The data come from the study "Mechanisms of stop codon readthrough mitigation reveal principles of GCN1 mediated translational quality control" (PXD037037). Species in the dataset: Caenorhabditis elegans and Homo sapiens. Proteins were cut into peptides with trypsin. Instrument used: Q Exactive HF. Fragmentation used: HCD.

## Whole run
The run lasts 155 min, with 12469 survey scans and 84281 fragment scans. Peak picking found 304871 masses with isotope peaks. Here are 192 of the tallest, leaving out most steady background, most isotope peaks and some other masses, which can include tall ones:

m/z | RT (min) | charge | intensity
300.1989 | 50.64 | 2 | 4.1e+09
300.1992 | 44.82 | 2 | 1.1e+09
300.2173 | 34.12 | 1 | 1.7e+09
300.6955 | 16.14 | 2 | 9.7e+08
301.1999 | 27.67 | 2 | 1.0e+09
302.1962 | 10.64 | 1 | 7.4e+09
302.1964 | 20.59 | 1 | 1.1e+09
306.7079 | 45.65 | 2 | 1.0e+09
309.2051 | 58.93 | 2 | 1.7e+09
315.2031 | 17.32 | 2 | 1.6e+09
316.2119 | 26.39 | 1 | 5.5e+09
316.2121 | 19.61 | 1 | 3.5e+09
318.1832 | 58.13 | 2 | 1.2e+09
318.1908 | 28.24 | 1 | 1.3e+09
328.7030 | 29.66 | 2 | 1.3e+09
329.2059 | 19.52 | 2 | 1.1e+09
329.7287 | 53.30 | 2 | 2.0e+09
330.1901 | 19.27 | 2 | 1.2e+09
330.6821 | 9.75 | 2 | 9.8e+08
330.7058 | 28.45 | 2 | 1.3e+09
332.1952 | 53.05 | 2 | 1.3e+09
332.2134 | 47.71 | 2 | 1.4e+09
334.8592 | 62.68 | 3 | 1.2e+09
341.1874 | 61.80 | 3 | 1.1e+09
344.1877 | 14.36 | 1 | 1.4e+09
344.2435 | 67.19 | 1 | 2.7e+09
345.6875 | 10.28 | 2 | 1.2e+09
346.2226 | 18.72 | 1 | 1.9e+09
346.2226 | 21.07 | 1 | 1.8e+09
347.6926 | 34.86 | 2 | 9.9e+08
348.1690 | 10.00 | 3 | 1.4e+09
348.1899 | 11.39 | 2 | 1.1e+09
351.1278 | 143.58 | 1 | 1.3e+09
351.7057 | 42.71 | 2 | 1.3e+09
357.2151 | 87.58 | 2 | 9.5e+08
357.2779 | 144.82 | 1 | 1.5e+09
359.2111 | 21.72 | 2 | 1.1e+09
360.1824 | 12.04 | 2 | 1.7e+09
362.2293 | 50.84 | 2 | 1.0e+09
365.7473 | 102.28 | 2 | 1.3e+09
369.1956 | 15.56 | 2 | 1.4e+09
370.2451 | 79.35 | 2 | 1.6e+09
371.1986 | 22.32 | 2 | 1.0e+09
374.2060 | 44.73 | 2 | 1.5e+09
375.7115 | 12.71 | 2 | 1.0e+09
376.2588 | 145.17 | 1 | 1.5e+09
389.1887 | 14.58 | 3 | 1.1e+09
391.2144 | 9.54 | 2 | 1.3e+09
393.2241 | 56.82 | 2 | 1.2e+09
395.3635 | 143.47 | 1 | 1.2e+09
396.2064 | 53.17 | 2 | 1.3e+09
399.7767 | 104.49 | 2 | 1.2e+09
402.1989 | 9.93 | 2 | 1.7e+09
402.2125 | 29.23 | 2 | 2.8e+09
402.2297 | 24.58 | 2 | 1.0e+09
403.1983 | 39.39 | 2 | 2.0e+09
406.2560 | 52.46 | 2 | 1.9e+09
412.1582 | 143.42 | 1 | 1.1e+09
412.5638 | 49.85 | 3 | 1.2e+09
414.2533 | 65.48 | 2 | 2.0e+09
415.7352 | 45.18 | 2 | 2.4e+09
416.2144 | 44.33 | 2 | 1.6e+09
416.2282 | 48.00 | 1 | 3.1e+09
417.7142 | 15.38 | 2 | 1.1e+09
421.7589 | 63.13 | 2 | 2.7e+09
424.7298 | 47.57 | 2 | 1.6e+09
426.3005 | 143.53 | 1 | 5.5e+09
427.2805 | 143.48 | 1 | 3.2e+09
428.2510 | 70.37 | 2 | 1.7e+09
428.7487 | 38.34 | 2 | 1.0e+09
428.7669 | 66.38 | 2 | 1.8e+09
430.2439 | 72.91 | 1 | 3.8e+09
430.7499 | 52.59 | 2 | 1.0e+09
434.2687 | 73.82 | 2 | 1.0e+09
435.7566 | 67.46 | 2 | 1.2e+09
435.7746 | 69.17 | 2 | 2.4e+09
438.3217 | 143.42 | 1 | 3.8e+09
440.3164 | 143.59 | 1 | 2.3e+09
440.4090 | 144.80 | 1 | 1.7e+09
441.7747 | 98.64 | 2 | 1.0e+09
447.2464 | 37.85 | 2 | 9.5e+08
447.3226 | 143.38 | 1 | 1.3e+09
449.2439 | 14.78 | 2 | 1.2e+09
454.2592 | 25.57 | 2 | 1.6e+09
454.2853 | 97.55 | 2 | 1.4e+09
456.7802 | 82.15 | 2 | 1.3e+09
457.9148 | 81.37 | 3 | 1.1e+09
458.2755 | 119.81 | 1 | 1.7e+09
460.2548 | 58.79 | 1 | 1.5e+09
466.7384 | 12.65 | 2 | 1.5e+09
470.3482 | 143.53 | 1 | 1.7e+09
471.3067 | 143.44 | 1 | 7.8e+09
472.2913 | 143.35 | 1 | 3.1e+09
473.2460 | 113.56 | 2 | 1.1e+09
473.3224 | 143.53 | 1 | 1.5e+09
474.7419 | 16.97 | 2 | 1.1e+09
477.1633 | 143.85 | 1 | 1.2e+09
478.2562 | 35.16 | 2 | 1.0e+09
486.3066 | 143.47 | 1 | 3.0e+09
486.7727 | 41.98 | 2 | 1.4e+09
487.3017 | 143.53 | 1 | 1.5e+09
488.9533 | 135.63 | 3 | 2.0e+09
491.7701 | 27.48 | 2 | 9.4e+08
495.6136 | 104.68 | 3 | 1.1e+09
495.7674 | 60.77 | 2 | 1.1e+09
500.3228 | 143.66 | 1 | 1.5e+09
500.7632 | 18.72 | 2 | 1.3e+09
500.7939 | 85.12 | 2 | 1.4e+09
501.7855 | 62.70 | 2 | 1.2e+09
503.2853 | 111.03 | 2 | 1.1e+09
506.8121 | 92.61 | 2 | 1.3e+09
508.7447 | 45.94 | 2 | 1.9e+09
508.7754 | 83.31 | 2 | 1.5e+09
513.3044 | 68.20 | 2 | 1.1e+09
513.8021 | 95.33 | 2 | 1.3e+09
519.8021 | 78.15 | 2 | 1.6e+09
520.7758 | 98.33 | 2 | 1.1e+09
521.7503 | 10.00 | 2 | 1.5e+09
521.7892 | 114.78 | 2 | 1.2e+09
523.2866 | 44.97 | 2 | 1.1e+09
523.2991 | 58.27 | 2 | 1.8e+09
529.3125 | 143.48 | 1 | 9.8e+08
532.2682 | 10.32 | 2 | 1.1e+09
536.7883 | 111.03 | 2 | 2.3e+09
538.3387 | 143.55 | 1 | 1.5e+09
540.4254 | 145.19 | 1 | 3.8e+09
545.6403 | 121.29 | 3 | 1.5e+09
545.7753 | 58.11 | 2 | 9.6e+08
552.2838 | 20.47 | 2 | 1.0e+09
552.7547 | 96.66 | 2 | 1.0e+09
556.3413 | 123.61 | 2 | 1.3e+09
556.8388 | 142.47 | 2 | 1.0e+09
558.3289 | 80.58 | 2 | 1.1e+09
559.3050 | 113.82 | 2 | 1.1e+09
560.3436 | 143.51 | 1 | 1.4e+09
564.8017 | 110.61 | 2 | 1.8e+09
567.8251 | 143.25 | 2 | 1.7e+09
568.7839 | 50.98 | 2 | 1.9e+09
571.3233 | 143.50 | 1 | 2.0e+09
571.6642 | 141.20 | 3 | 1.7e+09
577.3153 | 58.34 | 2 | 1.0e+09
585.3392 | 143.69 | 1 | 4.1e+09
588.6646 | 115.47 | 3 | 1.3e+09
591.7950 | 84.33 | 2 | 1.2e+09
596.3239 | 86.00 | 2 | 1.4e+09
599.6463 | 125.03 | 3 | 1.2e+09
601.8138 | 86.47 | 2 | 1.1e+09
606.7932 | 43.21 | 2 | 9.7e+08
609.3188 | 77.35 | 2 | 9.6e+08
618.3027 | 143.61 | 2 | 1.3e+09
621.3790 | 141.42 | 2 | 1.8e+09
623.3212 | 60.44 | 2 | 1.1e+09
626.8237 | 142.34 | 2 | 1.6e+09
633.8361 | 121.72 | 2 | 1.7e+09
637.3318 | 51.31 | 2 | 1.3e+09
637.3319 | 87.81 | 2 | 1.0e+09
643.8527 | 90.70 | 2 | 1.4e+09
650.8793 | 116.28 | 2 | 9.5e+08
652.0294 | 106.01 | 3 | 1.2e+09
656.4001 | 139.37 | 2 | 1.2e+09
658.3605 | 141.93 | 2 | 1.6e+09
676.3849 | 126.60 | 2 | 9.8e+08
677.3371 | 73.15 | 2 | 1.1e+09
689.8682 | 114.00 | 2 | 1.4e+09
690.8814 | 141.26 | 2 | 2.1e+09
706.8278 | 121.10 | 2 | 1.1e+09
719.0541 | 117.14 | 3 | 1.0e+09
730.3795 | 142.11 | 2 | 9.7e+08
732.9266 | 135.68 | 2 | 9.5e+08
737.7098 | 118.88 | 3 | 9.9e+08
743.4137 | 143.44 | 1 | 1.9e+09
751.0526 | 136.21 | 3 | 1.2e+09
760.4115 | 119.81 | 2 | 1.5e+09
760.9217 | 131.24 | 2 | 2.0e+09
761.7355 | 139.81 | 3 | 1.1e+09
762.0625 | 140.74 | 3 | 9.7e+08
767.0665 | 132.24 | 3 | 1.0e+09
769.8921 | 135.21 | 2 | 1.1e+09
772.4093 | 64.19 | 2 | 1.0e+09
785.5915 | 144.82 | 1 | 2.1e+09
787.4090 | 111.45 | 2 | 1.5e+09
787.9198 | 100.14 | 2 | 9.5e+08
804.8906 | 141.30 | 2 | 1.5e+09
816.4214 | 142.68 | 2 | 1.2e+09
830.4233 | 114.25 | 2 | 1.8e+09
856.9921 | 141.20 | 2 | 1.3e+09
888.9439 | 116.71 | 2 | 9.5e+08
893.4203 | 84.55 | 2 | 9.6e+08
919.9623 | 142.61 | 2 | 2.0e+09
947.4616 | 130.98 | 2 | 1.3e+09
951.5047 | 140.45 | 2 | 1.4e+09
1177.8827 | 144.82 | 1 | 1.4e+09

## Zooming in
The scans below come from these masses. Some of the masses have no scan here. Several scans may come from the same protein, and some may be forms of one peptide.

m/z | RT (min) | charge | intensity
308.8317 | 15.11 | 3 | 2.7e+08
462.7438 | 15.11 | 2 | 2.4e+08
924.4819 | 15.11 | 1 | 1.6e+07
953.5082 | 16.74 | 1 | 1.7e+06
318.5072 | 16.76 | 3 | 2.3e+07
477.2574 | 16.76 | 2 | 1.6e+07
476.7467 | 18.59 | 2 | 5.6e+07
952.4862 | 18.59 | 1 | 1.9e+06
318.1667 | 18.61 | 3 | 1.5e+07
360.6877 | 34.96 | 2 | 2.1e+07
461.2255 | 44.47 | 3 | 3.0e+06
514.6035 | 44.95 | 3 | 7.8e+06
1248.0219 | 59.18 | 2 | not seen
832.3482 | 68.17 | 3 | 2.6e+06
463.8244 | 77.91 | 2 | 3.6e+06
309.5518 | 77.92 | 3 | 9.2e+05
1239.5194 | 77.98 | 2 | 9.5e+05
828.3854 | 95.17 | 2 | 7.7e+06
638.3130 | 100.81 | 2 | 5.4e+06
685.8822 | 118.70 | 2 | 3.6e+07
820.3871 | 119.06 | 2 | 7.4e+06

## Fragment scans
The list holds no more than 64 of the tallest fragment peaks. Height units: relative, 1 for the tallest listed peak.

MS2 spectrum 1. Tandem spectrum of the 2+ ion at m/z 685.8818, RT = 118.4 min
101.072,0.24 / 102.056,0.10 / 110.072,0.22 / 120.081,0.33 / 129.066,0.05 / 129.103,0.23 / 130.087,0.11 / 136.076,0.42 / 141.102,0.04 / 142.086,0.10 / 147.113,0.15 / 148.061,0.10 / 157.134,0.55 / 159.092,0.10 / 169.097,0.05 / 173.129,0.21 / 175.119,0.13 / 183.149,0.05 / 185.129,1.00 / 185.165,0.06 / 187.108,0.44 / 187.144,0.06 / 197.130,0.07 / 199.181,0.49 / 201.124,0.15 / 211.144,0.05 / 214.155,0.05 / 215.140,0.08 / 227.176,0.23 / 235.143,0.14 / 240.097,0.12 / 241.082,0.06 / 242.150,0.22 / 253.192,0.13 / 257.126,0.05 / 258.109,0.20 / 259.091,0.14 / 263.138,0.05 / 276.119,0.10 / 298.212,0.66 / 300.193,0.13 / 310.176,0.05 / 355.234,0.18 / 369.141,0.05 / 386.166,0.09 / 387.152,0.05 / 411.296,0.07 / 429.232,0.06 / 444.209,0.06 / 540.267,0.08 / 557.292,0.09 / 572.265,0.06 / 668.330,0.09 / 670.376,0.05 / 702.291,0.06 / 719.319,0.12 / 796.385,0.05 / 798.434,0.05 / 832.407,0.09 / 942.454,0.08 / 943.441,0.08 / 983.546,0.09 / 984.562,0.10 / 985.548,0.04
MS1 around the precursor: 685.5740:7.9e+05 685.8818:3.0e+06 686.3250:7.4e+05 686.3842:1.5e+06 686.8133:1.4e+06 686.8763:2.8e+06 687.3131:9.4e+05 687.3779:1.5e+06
Sequences that fit:
* ALLLQLK[+58.0055]EQQE (75%)
Ion assignments: 101.072 = imm Q, 102.056 = imm E, 148.061 = y1, 157.134 = a2, 185.129 = b2, 258.109 = y2-18, 259.091 = y2-17, 276.119 = y2, 298.212 = b3, 355.234 = internal LLQ, 386.166 = y3-18, 387.152 = y3-17, 411.296 = b4, 429.232 = internal LK[+58.0055]E, 444.209 = internal K[+58.0055]EQ, 557.292 = internal QLK[+58.0055]E, 572.265 = internal K[+58.0055]EQQ, 702.291 = y5-17, 719.319 = y5, 832.407 = y6, 942.454 = y7-18, 943.441 = y7-17

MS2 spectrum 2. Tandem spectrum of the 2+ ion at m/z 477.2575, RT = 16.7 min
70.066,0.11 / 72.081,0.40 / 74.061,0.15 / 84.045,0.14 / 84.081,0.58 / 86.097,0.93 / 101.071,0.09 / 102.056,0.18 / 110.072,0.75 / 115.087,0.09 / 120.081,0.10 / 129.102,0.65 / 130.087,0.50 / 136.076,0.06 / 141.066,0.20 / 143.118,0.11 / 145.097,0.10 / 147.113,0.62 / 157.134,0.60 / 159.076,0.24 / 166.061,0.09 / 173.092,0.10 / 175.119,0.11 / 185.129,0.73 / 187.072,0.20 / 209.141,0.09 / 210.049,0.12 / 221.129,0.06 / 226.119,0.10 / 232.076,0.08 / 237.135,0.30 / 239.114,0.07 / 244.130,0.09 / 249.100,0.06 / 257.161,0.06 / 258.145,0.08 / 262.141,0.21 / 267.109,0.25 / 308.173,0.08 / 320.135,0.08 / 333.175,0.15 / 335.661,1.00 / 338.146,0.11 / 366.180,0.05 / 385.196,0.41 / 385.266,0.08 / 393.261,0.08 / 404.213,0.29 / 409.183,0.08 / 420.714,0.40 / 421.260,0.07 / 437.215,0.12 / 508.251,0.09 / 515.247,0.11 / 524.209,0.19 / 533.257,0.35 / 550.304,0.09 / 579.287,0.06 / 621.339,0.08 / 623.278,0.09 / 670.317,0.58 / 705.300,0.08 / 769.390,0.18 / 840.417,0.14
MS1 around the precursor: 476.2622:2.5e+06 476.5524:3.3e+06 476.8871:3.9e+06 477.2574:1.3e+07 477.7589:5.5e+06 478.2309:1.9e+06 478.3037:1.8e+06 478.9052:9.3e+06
Sequences that fit:
* LAVHEAADK (99%)
Ion assignments: 72.081 = imm V, 84.045 = imm E-18, 84.081 = imm K-17, 86.097 = imm L/I, 102.056 = imm E, 110.072 = imm H, 129.102 = y1-18, 130.087 = y1-17, 147.113 = y1, 157.134 = a2, 159.076 = internal AD-28, 185.129 = b2, 187.072 = internal AD, 209.141 = internal VH-28, 237.135 = internal VH, 239.114 = internal HE-28, 244.130 = y2-18, 249.100 = internal HE-18, 262.141 = y2, 267.109 = internal HE, 308.173 = internal AVH, 320.135 = internal HEA-18, 333.175 = y3, 335.661 = y6^2+, 338.146 = internal HEA, 366.180 = internal VHE, 385.196 = y7^2+, 393.261 = a4, 404.213 = y4, 409.183 = internal HEAA, 420.714 = y8^2+, 421.260 = b4, 437.215 = internal AVHE, 515.247 = y5-18, 533.257 = y5, 550.304 = b5, 621.339 = b6, 670.317 = y6, 769.390 = y7, 840.417 = y8

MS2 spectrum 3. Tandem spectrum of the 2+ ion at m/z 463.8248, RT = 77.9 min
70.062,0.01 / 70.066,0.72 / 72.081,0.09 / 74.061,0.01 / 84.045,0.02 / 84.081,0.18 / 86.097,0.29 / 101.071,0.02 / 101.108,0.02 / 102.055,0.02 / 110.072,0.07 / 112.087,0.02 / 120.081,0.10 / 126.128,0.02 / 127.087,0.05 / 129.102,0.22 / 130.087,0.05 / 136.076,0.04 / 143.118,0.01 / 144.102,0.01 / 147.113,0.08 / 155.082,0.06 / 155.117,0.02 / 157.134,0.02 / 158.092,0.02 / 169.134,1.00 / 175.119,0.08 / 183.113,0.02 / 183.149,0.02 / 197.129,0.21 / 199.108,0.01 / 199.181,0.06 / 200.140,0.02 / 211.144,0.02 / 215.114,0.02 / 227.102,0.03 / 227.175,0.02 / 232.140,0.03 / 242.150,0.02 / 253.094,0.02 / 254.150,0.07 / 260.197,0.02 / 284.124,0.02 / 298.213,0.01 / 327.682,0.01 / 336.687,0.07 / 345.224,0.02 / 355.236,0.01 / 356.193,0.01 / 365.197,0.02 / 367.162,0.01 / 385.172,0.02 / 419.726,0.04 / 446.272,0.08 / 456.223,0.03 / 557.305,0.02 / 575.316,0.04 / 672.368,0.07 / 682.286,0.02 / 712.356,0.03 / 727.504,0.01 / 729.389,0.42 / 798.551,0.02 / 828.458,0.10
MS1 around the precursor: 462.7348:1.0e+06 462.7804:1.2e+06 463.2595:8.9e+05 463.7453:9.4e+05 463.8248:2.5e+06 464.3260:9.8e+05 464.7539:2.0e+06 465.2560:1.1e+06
Sequences that fit:
* KALLLQLK (90%)
Ion assignments: 84.045 = imm Q-17, 84.081 = imm K-17, 86.097 = imm L/I, 101.071 = imm Q, 101.108 = a1, 129.102 = y1-18, 130.087 = y1-17, 147.113 = y1, 183.113 = b2-17, 200.140 = b2, 260.197 = y2, 727.504 = y6, 798.551 = y7

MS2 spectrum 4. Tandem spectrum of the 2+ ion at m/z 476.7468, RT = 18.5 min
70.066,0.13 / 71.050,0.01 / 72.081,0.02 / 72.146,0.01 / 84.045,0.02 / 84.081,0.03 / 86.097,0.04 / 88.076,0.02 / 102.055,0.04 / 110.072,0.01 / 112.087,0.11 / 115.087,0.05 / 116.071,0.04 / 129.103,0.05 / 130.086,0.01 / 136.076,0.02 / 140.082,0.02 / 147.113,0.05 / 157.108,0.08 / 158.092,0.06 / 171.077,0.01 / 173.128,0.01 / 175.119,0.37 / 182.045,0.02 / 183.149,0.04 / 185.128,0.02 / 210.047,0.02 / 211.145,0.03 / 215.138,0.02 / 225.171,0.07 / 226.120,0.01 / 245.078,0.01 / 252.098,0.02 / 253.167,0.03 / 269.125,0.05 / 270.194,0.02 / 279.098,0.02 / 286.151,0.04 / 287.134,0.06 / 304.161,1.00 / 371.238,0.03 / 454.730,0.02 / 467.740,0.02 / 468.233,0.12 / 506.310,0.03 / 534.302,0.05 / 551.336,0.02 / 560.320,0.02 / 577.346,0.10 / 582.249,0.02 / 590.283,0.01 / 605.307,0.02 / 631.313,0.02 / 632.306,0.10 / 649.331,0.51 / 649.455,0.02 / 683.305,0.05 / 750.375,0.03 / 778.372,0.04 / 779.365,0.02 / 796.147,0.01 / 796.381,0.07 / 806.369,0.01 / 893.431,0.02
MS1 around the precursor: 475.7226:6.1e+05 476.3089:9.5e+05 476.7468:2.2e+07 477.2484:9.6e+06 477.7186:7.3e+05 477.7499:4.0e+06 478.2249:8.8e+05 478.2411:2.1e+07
Sequences that fit:
* RLTYDER (99%)
Ion assignments: 84.045 = imm E-18, 86.097 = imm L/I, 102.055 = imm E, 112.087 = imm R-17, 136.076 = imm Y, 157.108 = y1-18, 158.092 = y1-17, 175.119 = y1, 215.138 = internal LT, 245.078 = internal DE, 253.167 = b2-17, 270.194 = b2, 279.098 = internal YD, 286.151 = y2-18, 287.134 = y2-17, 304.161 = y2, 371.238 = b3, 467.740 = prec-18^2+, 468.233 = prec-17^2+, 506.310 = a4, 534.302 = b4, 582.249 = y4, 631.313 = b5-18, 632.306 = b5-17, 649.331 = b5, 683.305 = y5, 750.375 = a6, 778.372 = b6, 779.365 = y6-17, 796.381 = y6

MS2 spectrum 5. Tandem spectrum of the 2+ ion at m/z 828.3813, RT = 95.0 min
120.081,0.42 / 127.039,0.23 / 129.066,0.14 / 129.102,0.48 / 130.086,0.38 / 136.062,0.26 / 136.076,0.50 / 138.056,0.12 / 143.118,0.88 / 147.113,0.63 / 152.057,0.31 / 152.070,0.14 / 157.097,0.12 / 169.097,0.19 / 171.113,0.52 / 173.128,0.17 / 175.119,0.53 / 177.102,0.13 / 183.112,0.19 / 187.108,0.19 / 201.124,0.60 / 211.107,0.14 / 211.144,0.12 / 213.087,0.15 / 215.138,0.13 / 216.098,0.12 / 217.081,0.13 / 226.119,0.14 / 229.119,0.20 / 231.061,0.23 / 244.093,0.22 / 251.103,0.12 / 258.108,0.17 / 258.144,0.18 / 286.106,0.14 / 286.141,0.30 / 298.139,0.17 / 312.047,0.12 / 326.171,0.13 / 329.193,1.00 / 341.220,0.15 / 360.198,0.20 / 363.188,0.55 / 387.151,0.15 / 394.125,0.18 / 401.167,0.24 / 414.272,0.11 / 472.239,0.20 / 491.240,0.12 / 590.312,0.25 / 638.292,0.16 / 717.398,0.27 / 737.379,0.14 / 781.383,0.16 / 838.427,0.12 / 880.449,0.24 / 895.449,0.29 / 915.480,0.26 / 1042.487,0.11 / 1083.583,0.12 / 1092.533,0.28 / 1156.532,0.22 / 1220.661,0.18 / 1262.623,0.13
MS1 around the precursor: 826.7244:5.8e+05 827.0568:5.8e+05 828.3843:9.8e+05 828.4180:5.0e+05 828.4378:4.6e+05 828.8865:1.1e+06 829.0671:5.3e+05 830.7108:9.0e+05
Sequences that fit:
* GIDDVNM[+15.9949]GTFNISEK (99%)
Ion assignments: 120.081 = imm F, 129.102 = y1-18, 130.086 = y1-17, 143.118 = a2, 147.113 = y1, 171.113 = b2, 258.144 = a3, 286.141 = b3, 363.188 = y3, 401.167 = b4, 590.312 = y5, 737.379 = y6, 838.427 = y7, 895.449 = y8, 1042.487 = y9, 1092.533 = y10-64, 1156.532 = y10

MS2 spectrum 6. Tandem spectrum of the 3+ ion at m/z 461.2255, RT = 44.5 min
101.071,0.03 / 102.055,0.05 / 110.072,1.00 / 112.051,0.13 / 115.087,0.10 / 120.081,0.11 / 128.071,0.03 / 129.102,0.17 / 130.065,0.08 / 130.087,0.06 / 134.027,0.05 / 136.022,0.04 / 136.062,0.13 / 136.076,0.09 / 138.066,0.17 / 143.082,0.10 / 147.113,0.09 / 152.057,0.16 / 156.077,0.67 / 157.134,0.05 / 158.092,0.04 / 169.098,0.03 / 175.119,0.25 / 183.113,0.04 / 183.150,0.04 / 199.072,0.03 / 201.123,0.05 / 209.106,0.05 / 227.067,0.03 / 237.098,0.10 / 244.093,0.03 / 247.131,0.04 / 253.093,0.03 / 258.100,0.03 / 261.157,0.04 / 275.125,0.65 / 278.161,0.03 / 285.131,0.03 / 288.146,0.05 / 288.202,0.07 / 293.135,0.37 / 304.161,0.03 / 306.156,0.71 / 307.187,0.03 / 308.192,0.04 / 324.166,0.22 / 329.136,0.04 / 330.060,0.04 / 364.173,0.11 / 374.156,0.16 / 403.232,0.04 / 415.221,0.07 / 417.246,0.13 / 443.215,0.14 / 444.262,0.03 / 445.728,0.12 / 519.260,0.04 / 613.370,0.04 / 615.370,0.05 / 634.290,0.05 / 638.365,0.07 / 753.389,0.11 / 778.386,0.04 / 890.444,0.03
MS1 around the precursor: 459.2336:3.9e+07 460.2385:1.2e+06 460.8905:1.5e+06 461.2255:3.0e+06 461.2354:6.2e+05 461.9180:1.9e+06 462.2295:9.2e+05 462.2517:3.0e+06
Sequences that fit:
* LDDFHDSTFKR selected as M+1 (85%)
Ion assignments: 110.072 = imm H, 120.081 = imm F, 158.092 = y1-17, 175.119 = y1, 201.123 = a2, 445.728 = y7^2+, 519.260 = y8^2+, 634.290 = y10^2+, 638.365 = y5, 753.389 = y6, 890.444 = y7

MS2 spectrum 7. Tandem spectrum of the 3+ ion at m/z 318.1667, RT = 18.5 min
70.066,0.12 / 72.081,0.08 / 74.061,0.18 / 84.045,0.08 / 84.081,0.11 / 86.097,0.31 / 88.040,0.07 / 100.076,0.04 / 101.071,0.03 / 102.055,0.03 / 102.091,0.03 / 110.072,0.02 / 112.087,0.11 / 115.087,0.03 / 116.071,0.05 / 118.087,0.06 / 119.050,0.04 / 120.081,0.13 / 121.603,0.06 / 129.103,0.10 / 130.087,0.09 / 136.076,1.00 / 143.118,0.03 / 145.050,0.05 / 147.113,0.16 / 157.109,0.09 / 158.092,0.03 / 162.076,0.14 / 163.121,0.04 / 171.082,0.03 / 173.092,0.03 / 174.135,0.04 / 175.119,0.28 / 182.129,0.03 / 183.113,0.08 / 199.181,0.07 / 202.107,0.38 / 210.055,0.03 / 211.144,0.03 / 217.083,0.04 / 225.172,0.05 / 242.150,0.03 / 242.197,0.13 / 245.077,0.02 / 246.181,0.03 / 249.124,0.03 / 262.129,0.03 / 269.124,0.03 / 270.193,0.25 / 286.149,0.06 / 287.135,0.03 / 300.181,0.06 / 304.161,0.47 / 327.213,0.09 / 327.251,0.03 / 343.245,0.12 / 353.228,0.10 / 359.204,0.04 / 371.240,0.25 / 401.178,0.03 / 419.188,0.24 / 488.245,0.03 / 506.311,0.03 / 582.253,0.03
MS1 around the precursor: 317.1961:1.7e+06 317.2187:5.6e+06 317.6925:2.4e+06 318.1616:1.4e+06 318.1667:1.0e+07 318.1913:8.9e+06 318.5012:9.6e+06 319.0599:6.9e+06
The same neutral mass as scan 4, at another charge and at about the same time. Recurring here: scan 4's b2, b3, y1, y2 and y4.
Sequences that fit:
* RLTYDER (99%)
Ion assignments: 74.061 = imm T, 84.045 = imm E-18, 86.097 = imm L/I, 88.040 = imm D, 102.055 = imm E, 112.087 = imm R-17, 136.076 = imm Y, 157.109 = y1-18, 158.092 = y1-17, 175.119 = y1, 217.083 = internal DE-28, 242.197 = a2, 245.077 = internal DE, 270.193 = b2, 286.149 = y2-18, 287.135 = y2-17, 304.161 = y2, 343.245 = a3, 353.228 = b3-18, 371.240 = b3, 401.178 = y3-18, 419.188 = y3, 582.253 = y4

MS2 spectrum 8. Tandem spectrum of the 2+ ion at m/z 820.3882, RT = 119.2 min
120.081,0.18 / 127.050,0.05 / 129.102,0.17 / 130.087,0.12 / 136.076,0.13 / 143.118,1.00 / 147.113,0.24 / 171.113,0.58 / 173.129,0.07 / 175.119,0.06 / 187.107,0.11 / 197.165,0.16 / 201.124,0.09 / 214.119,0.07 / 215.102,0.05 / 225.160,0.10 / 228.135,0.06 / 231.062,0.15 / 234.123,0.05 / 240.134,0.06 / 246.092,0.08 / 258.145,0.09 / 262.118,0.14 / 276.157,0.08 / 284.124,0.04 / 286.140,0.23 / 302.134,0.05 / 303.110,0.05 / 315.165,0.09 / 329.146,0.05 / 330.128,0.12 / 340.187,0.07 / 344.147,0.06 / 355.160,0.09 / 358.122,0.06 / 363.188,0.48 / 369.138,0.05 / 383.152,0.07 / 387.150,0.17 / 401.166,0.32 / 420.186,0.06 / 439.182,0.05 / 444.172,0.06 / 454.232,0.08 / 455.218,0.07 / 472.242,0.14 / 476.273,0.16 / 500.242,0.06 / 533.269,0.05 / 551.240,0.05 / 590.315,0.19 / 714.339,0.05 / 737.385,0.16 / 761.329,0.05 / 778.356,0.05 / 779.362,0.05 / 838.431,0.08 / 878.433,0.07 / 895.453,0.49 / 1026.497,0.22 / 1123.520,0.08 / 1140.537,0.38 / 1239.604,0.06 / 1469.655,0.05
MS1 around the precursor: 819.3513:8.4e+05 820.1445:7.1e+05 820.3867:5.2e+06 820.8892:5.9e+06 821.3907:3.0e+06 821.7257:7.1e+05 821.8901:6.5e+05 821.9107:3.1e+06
Relative to scan 5, this peptide measures about 15.99 Da lighter. Shared peaks include that scan's b3, b4, y1, y3, y5, y6, y7 and y8. Moved by the same mass: scan 5's y9 to 1026.497, y10 to 1140.537.
Sequences that fit:
* GIDDVNMGTFNISEK (99%)
Ion assignments: 120.081 = imm F, 129.102 = y1-18, 130.087 = y1-17, 143.118 = a2, 147.113 = y1, 171.113 = b2, 173.129 = internal IS-28, 187.107 = internal DV-28, 201.124 = internal IS, 214.119 = internal VN, 215.102 = internal DV, 228.135 = internal NI, 231.062 = internal DD, 234.123 = internal FN-28, 246.092 = internal NM, 258.145 = a3, 262.118 = internal FN, 276.157 = y2, 286.140 = b3, 303.110 = internal NMG, 315.165 = internal NIS, 329.146 = internal DVN, 330.128 = internal DDV, 344.147 = internal IDD, 363.188 = y3, 383.152 = b4-18, 401.166 = b4, 420.186 = internal GTFN, 444.172 = internal DDVN, 476.273 = y4, 590.315 = y5, 737.385 = y6, 838.431 = y7, 878.433 = y8-17, 895.453 = y8, 1026.497 = y9, 1123.520 = y10-17, 1140.537 = y10, 1239.604 = y11, 1469.655 = y13

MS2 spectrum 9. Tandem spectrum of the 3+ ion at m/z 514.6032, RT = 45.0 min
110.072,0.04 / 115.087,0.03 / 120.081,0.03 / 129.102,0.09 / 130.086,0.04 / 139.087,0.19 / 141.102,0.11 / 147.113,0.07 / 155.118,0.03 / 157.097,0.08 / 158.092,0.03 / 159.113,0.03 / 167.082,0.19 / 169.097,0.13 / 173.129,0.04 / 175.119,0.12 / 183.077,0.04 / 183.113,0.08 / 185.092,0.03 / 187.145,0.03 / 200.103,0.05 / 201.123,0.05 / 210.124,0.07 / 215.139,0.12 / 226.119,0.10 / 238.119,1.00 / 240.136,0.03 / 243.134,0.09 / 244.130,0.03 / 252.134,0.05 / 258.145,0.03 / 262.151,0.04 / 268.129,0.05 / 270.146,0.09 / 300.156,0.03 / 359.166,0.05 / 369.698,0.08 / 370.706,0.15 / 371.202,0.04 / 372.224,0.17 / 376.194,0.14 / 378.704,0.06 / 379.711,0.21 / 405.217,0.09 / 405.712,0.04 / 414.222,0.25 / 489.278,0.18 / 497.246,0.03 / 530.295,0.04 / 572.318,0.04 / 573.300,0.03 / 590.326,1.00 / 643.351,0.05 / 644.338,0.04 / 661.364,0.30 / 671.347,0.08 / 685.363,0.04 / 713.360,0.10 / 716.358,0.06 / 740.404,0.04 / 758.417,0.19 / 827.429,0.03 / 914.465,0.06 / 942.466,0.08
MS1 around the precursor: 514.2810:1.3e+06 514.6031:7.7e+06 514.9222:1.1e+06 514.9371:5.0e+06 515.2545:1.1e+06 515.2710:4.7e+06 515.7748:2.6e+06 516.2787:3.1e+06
Sequences that fit:
* AQIRDELGESAPQK (90%)
Ion assignments: 129.102 = y1-18, 130.086 = y1-17, 147.113 = y1, 183.077 = b2-17, 200.103 = b2, 258.145 = y2-17, 372.224 = y3, 530.295 = y5, 685.363 = a6, 713.360 = b6, 716.358 = y7

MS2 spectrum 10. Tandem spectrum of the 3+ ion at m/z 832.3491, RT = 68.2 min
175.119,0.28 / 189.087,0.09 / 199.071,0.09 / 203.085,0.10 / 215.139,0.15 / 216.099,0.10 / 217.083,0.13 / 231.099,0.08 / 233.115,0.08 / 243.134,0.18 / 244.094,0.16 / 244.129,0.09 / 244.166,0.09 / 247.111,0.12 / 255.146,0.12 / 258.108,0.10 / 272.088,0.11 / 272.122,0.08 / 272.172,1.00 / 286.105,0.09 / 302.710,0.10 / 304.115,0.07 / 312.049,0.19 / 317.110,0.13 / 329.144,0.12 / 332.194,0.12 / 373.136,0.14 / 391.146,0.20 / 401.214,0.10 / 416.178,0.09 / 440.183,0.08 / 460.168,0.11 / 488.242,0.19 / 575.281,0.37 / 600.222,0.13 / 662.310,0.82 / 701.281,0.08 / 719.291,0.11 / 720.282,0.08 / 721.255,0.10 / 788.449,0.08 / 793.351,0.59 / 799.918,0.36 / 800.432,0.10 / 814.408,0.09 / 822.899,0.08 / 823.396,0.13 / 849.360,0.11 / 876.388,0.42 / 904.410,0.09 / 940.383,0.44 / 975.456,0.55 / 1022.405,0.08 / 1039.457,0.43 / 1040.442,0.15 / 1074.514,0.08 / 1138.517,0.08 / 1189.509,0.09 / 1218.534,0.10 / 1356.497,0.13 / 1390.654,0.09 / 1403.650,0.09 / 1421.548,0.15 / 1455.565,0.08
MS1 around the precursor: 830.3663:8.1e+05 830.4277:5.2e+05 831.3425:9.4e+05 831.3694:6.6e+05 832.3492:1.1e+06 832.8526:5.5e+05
Sequences that fit:
* SSDTSSATSSESNDVVM[+15.9949]MSSSEPR selected as M+1 (90%)
Ion assignments: 175.119 = y1, 189.087 = internal TS, 199.071 = internal DT-18, 217.083 = internal DT, 247.111 = internal VM[+15.9949], 255.146 = y2-17, 272.088 = b3-18, 272.172 = y2, 286.105 = internal SDT-18, 304.115 = internal SDT, 317.110 = internal SND, 329.144 = internal NDV, 373.136 = b4-18, 391.146 = b4, 401.214 = y3, 416.178 = internal SNDV, 460.168 = b5-18, 488.242 = y4, 575.281 = y5, 662.310 = y6, 719.291 = b8-18, 793.351 = y7, 876.388 = y8-64, 940.383 = y8, 975.456 = y9-64, 1022.405 = b11-18, 1039.457 = y9, 1138.517 = y10, 1356.497 = b14, 1455.565 = b15

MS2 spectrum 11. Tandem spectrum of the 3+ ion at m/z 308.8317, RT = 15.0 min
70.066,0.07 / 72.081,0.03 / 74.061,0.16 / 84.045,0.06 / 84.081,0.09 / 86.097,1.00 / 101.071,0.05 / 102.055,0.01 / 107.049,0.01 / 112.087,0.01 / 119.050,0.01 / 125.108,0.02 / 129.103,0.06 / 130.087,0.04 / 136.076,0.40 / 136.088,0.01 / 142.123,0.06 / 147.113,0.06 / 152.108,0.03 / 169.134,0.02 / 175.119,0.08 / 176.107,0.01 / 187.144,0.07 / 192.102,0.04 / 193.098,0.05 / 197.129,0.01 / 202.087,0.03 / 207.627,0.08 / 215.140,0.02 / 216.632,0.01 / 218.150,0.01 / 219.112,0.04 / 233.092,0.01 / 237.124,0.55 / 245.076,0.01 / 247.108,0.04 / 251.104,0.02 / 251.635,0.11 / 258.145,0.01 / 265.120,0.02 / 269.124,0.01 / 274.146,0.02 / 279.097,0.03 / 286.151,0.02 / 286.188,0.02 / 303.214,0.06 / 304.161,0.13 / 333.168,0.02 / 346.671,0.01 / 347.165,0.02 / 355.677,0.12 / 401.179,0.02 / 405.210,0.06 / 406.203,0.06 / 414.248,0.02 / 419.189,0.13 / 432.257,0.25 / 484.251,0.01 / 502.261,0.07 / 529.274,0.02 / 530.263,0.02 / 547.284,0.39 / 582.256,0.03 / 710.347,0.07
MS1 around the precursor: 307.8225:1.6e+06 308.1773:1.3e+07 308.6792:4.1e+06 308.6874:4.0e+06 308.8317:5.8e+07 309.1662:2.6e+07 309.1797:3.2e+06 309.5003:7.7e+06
Sequences that fit:
* LTYDERK (99%)
Ion assignments: 74.061 = y1^2+, 84.045 = imm E-18, 84.081 = imm K-17, 86.097 = imm L/I, 102.055 = imm E, 112.087 = imm R-17, 129.103 = y1-18, 130.087 = y1-17, 136.076 = imm Y, 147.113 = y1, 187.144 = a2, 197.129 = b2-18, 207.627 = y3-18^2+, 215.140 = b2, 216.632 = y3^2+, 237.124 = internal TY-28, 245.076 = internal DE, 247.108 = internal TY-18, 251.104 = internal YD-28, 265.120 = internal TY, 274.146 = y4^2+, 279.097 = internal YD, 286.151 = internal ER, 286.188 = y2-17, 303.214 = y2, 346.671 = y5-18^2+, 347.165 = y5-17^2+, 355.677 = y5^2+, 401.179 = internal DER, 406.203 = y6^2+, 414.248 = y3-18, 432.257 = y3, 529.274 = y4-18, 530.263 = y4-17, 547.284 = y4, 710.347 = y5

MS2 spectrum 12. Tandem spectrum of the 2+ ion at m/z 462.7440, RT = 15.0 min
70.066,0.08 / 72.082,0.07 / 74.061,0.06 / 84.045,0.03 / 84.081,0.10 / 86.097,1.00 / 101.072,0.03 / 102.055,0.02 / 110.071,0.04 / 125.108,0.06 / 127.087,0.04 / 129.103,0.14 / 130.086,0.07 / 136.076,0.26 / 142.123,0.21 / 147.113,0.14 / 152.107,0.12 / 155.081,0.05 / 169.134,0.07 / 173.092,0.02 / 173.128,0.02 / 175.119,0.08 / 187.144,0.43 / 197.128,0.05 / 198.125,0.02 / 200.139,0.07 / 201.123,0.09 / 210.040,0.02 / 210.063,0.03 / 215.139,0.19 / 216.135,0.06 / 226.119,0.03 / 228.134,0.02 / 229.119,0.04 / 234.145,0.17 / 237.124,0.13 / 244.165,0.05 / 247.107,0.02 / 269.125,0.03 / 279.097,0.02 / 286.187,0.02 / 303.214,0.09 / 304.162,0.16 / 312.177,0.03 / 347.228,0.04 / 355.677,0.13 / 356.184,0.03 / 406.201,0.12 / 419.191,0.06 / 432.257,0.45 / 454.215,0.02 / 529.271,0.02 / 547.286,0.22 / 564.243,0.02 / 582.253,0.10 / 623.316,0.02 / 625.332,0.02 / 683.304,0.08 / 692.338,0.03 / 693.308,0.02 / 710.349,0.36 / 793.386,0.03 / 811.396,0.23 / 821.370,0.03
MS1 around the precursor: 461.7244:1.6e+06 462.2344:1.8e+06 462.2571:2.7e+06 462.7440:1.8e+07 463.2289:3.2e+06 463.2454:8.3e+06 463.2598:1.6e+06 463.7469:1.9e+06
The same neutral mass as scan 11, in a different charge state and at about the same time. The peaks in common include scan 11's b2, y1, y2, y3, y4, y5, y5^2+ and y6^2+.
Sequences that fit:
* LTYDERK (99%)
Ion assignments: 74.061 = imm T, 84.045 = imm E-18, 84.081 = imm K-17, 86.097 = imm L/I, 102.055 = imm E, 129.103 = y1-18, 130.086 = y1-17, 136.076 = imm Y, 147.113 = y1, 187.144 = a2, 197.128 = b2-18, 215.139 = b2, 279.097 = internal YD, 286.187 = y2-17, 303.214 = y2, 355.677 = y5^2+, 406.201 = y6^2+, 432.257 = y3, 529.271 = y4-18, 547.286 = y4, 564.243 = internal YDER, 692.338 = y5-18, 710.349 = y5, 793.386 = y6-18, 811.396 = y6

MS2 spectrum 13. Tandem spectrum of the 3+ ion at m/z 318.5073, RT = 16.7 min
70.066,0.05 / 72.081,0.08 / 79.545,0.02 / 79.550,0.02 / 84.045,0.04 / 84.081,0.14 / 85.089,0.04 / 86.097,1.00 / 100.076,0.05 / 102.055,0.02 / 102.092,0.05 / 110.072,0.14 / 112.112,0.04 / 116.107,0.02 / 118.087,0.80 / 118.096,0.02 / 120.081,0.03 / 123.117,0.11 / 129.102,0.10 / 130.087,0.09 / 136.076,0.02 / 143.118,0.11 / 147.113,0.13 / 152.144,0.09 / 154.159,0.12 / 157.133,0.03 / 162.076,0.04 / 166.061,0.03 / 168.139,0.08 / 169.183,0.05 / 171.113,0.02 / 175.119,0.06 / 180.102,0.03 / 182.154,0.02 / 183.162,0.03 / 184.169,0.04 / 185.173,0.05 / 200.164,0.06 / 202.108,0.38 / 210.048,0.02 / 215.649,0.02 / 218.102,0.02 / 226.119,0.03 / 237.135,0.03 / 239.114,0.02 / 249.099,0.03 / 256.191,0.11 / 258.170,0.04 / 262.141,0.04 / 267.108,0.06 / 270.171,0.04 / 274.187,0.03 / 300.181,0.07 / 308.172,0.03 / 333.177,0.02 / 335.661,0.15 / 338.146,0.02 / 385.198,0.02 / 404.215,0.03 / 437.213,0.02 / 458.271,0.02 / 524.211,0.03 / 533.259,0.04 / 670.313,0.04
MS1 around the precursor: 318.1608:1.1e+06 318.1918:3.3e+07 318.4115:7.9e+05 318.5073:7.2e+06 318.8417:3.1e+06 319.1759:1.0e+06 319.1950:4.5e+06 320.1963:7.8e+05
Same neutral mass as scan 2, in a different charge state and at about the same time. Shared peaks include scan 2's y1, y2, y3, y4, y5, y6, y6^2+ and y7^2+.
Sequences that fit:
* LAVHEAADK (99%)
Ion assignments: 72.081 = imm V, 84.045 = imm E-18, 84.081 = imm K-17, 86.097 = imm L/I, 102.055 = imm E, 110.072 = imm H, 129.102 = y1-18, 130.087 = y1-17, 147.113 = y1, 157.133 = a2, 262.141 = y2, 308.172 = internal AVH, 333.177 = y3, 335.661 = y6^2+, 338.146 = internal HEA, 385.198 = y7^2+, 404.215 = y4, 437.213 = internal AVHE, 533.259 = y5, 670.313 = y6

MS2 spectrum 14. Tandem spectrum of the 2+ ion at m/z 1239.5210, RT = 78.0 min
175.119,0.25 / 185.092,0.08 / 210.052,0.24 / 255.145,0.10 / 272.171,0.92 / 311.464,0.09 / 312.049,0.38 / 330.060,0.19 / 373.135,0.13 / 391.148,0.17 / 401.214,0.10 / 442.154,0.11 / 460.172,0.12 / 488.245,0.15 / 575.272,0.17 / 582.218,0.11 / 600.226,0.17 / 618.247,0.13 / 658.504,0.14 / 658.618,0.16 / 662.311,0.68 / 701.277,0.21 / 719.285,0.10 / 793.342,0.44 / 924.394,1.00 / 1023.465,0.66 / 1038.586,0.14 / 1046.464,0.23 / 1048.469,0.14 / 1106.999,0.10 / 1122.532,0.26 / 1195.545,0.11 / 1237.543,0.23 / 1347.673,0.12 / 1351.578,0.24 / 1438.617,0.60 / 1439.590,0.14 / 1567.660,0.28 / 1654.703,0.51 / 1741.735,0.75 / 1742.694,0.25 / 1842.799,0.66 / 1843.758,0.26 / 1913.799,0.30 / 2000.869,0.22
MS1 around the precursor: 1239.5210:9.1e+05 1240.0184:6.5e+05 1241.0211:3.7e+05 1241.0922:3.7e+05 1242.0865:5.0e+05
Sequences that fit:
* SSDTSSATSSESNDVVMMSSSEPR (99%)
Ion assignments: 175.119 = y1, 255.145 = y2-17, 272.171 = y2, 373.135 = b4-18, 391.148 = b4, 401.214 = y3, 460.172 = b5-18, 488.245 = y4, 575.272 = y5, 618.247 = b7-18, 662.311 = y6, 719.285 = b8-18, 793.342 = y7, 924.394 = y8, 1023.465 = y9, 1122.532 = y10, 1237.543 = y11, 1351.578 = y12, 1438.617 = y13, 1567.660 = y14, 1654.703 = y15, 1741.735 = y16, 1842.799 = y17, 1913.799 = y18, 2000.869 = y19

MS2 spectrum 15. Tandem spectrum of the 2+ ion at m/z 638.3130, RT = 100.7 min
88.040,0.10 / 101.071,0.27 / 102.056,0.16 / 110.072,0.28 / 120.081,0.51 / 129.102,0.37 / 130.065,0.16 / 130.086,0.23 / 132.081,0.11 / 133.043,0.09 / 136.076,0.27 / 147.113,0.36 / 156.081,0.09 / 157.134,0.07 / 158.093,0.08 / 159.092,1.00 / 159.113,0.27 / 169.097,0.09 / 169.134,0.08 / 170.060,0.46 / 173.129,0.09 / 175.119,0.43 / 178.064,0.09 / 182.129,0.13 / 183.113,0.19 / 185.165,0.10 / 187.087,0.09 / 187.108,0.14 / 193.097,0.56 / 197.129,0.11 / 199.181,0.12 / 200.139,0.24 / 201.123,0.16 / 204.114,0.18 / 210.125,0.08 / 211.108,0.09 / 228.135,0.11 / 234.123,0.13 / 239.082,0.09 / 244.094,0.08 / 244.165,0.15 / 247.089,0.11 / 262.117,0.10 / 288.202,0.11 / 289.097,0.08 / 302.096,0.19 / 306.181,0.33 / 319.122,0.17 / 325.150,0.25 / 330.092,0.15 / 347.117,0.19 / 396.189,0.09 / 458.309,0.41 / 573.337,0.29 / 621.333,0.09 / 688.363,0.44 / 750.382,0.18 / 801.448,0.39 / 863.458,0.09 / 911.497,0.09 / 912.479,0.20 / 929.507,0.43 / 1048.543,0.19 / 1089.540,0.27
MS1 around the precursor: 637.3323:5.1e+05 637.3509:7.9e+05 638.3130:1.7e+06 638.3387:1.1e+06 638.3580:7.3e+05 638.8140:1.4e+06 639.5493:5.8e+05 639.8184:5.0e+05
Sequences that fit:
* WC[+57.0215]QIDDAVLR (99%)
Ion assignments: 88.040 = imm D, 101.071 = imm Q, 133.043 = imm C(cam), 158.093 = y1-17, 159.092 = imm W, 175.119 = y1, 288.202 = y2, 302.096 = internal DDA, 319.122 = a2, 347.117 = b2, 458.309 = y4, 573.337 = y5, 688.363 = y6, 801.448 = y7, 911.497 = y8-18, 912.479 = y8-17, 929.507 = y8, 1089.540 = y9

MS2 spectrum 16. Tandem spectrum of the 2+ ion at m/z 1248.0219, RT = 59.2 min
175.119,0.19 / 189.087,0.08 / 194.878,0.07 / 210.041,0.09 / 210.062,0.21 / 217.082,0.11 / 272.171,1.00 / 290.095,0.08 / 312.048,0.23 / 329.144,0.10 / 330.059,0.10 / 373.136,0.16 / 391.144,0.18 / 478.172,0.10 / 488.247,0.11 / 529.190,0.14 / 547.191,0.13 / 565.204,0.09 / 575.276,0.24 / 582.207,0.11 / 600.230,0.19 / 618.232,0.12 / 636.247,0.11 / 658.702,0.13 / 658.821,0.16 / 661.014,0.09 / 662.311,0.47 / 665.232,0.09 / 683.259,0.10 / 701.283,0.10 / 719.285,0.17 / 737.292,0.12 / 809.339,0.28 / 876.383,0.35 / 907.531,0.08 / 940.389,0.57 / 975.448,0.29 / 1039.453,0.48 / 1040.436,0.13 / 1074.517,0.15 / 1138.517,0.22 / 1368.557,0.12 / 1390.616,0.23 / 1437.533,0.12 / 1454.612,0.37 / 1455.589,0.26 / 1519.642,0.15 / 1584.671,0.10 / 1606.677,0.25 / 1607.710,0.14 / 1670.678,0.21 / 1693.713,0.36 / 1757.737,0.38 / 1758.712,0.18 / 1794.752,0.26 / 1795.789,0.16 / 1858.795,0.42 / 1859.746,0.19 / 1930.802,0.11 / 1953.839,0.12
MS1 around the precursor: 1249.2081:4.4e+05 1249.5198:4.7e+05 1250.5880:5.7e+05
Sequences that fit:
* SSDTSSATSSESNDVVMM[+15.9949]SSSEPR selected as M+1 (95%)
Ion assignments: 175.119 = y1, 189.087 = internal TS, 217.082 = internal DT, 272.171 = y2, 290.095 = b3, 329.144 = internal NDV, 373.136 = b4-18, 391.144 = b4, 478.172 = b5, 488.247 = y4, 547.191 = b6-18, 565.204 = b6, 575.276 = y5, 618.232 = b7-18, 636.247 = b7, 662.311 = y6, 719.285 = b8-18, 737.292 = b8, 809.339 = y7, 876.383 = y8-64, 940.389 = y8, 975.448 = y9-64, 1039.453 = y9, 1074.517 = y10-64, 1138.517 = y10, 1390.616 = y13-64, 1437.533 = b15-18, 1454.612 = y13, 1455.589 = b15, 1670.678 = y15, 1757.737 = y16, 1858.795 = y17

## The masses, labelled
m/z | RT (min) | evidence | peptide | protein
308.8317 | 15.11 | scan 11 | LTYDERK | rpl-5
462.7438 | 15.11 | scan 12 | LTYDERK | rpl-5
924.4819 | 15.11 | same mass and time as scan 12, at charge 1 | LTYDERK | rpl-5
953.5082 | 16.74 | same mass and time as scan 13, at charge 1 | LAVHEAADK | Interferon-related developmental regulator N-terminal domain-containing protein (Q20965)
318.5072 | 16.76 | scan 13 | LAVHEAADK | Interferon-related developmental regulator N-terminal domain-containing protein (Q20965)
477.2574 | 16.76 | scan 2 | LAVHEAADK | Interferon-related developmental regulator N-terminal domain-containing protein (Q20965)
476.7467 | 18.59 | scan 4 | RLTYDER | rpl-5
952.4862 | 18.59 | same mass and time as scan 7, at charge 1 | RLTYDER | rpl-5
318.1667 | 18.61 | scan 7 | RLTYDER | rpl-5
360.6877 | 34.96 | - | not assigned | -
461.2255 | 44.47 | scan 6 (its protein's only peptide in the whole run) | LDDFHDSTFKR selected as M+1 | Endoplasmic reticulum lectin 1 (Q9NF22) (rests on one peptide)
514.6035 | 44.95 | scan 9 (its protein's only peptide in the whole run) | AQIRDELGESAPQK | F44G4.1 (rests on one peptide)
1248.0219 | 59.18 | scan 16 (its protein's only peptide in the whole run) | SSDTSSATSSESNDVVMM[+15.9949]SSSEPR selected as M+1 | Peroxisome biogenesis protein 3-2-like (O62204) (rests on one peptide)
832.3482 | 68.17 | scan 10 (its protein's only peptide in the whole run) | SSDTSSATSSESNDVVM[+15.9949]MSSSEPR selected as M+1 | Peroxisome biogenesis protein 3-2-like (O62204) (rests on one peptide)
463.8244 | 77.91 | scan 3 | KALLLQLK | rpl-5
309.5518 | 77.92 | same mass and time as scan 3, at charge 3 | KALLLQLK | rpl-5
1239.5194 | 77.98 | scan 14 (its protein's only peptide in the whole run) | SSDTSSATSSESNDVVMMSSSEPR | Peroxisome biogenesis protein 3-2-like (O62204) (rests on one peptide)
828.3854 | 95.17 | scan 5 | GIDDVNM[+15.9949]GTFNISEK | fat-4
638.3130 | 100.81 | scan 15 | WC[+57.0215]QIDDAVLR | fat-4
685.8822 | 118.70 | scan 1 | ALLLQLK[+58.0055]EQQE (uncertain) | rpl-5, if the peptide is right
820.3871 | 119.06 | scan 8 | GIDDVNMGTFNISEK | fat-4

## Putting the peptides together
- Scans 3, 4, 7, 11 and 12: 3 peptides of Large ribosomal subunit protein uL18 (rpl-5, P49405). These scans cover residues 268-275 and 282-289 of its 293 residues. Scan 1 may belong here too.
- Scans 5, 8 and 15: 2 peptides of Delta(5) fatty acid desaturase fat-4 (fat-4, G5EG11). These scans cover residues 19-28 and 86-100 of its 447 residues.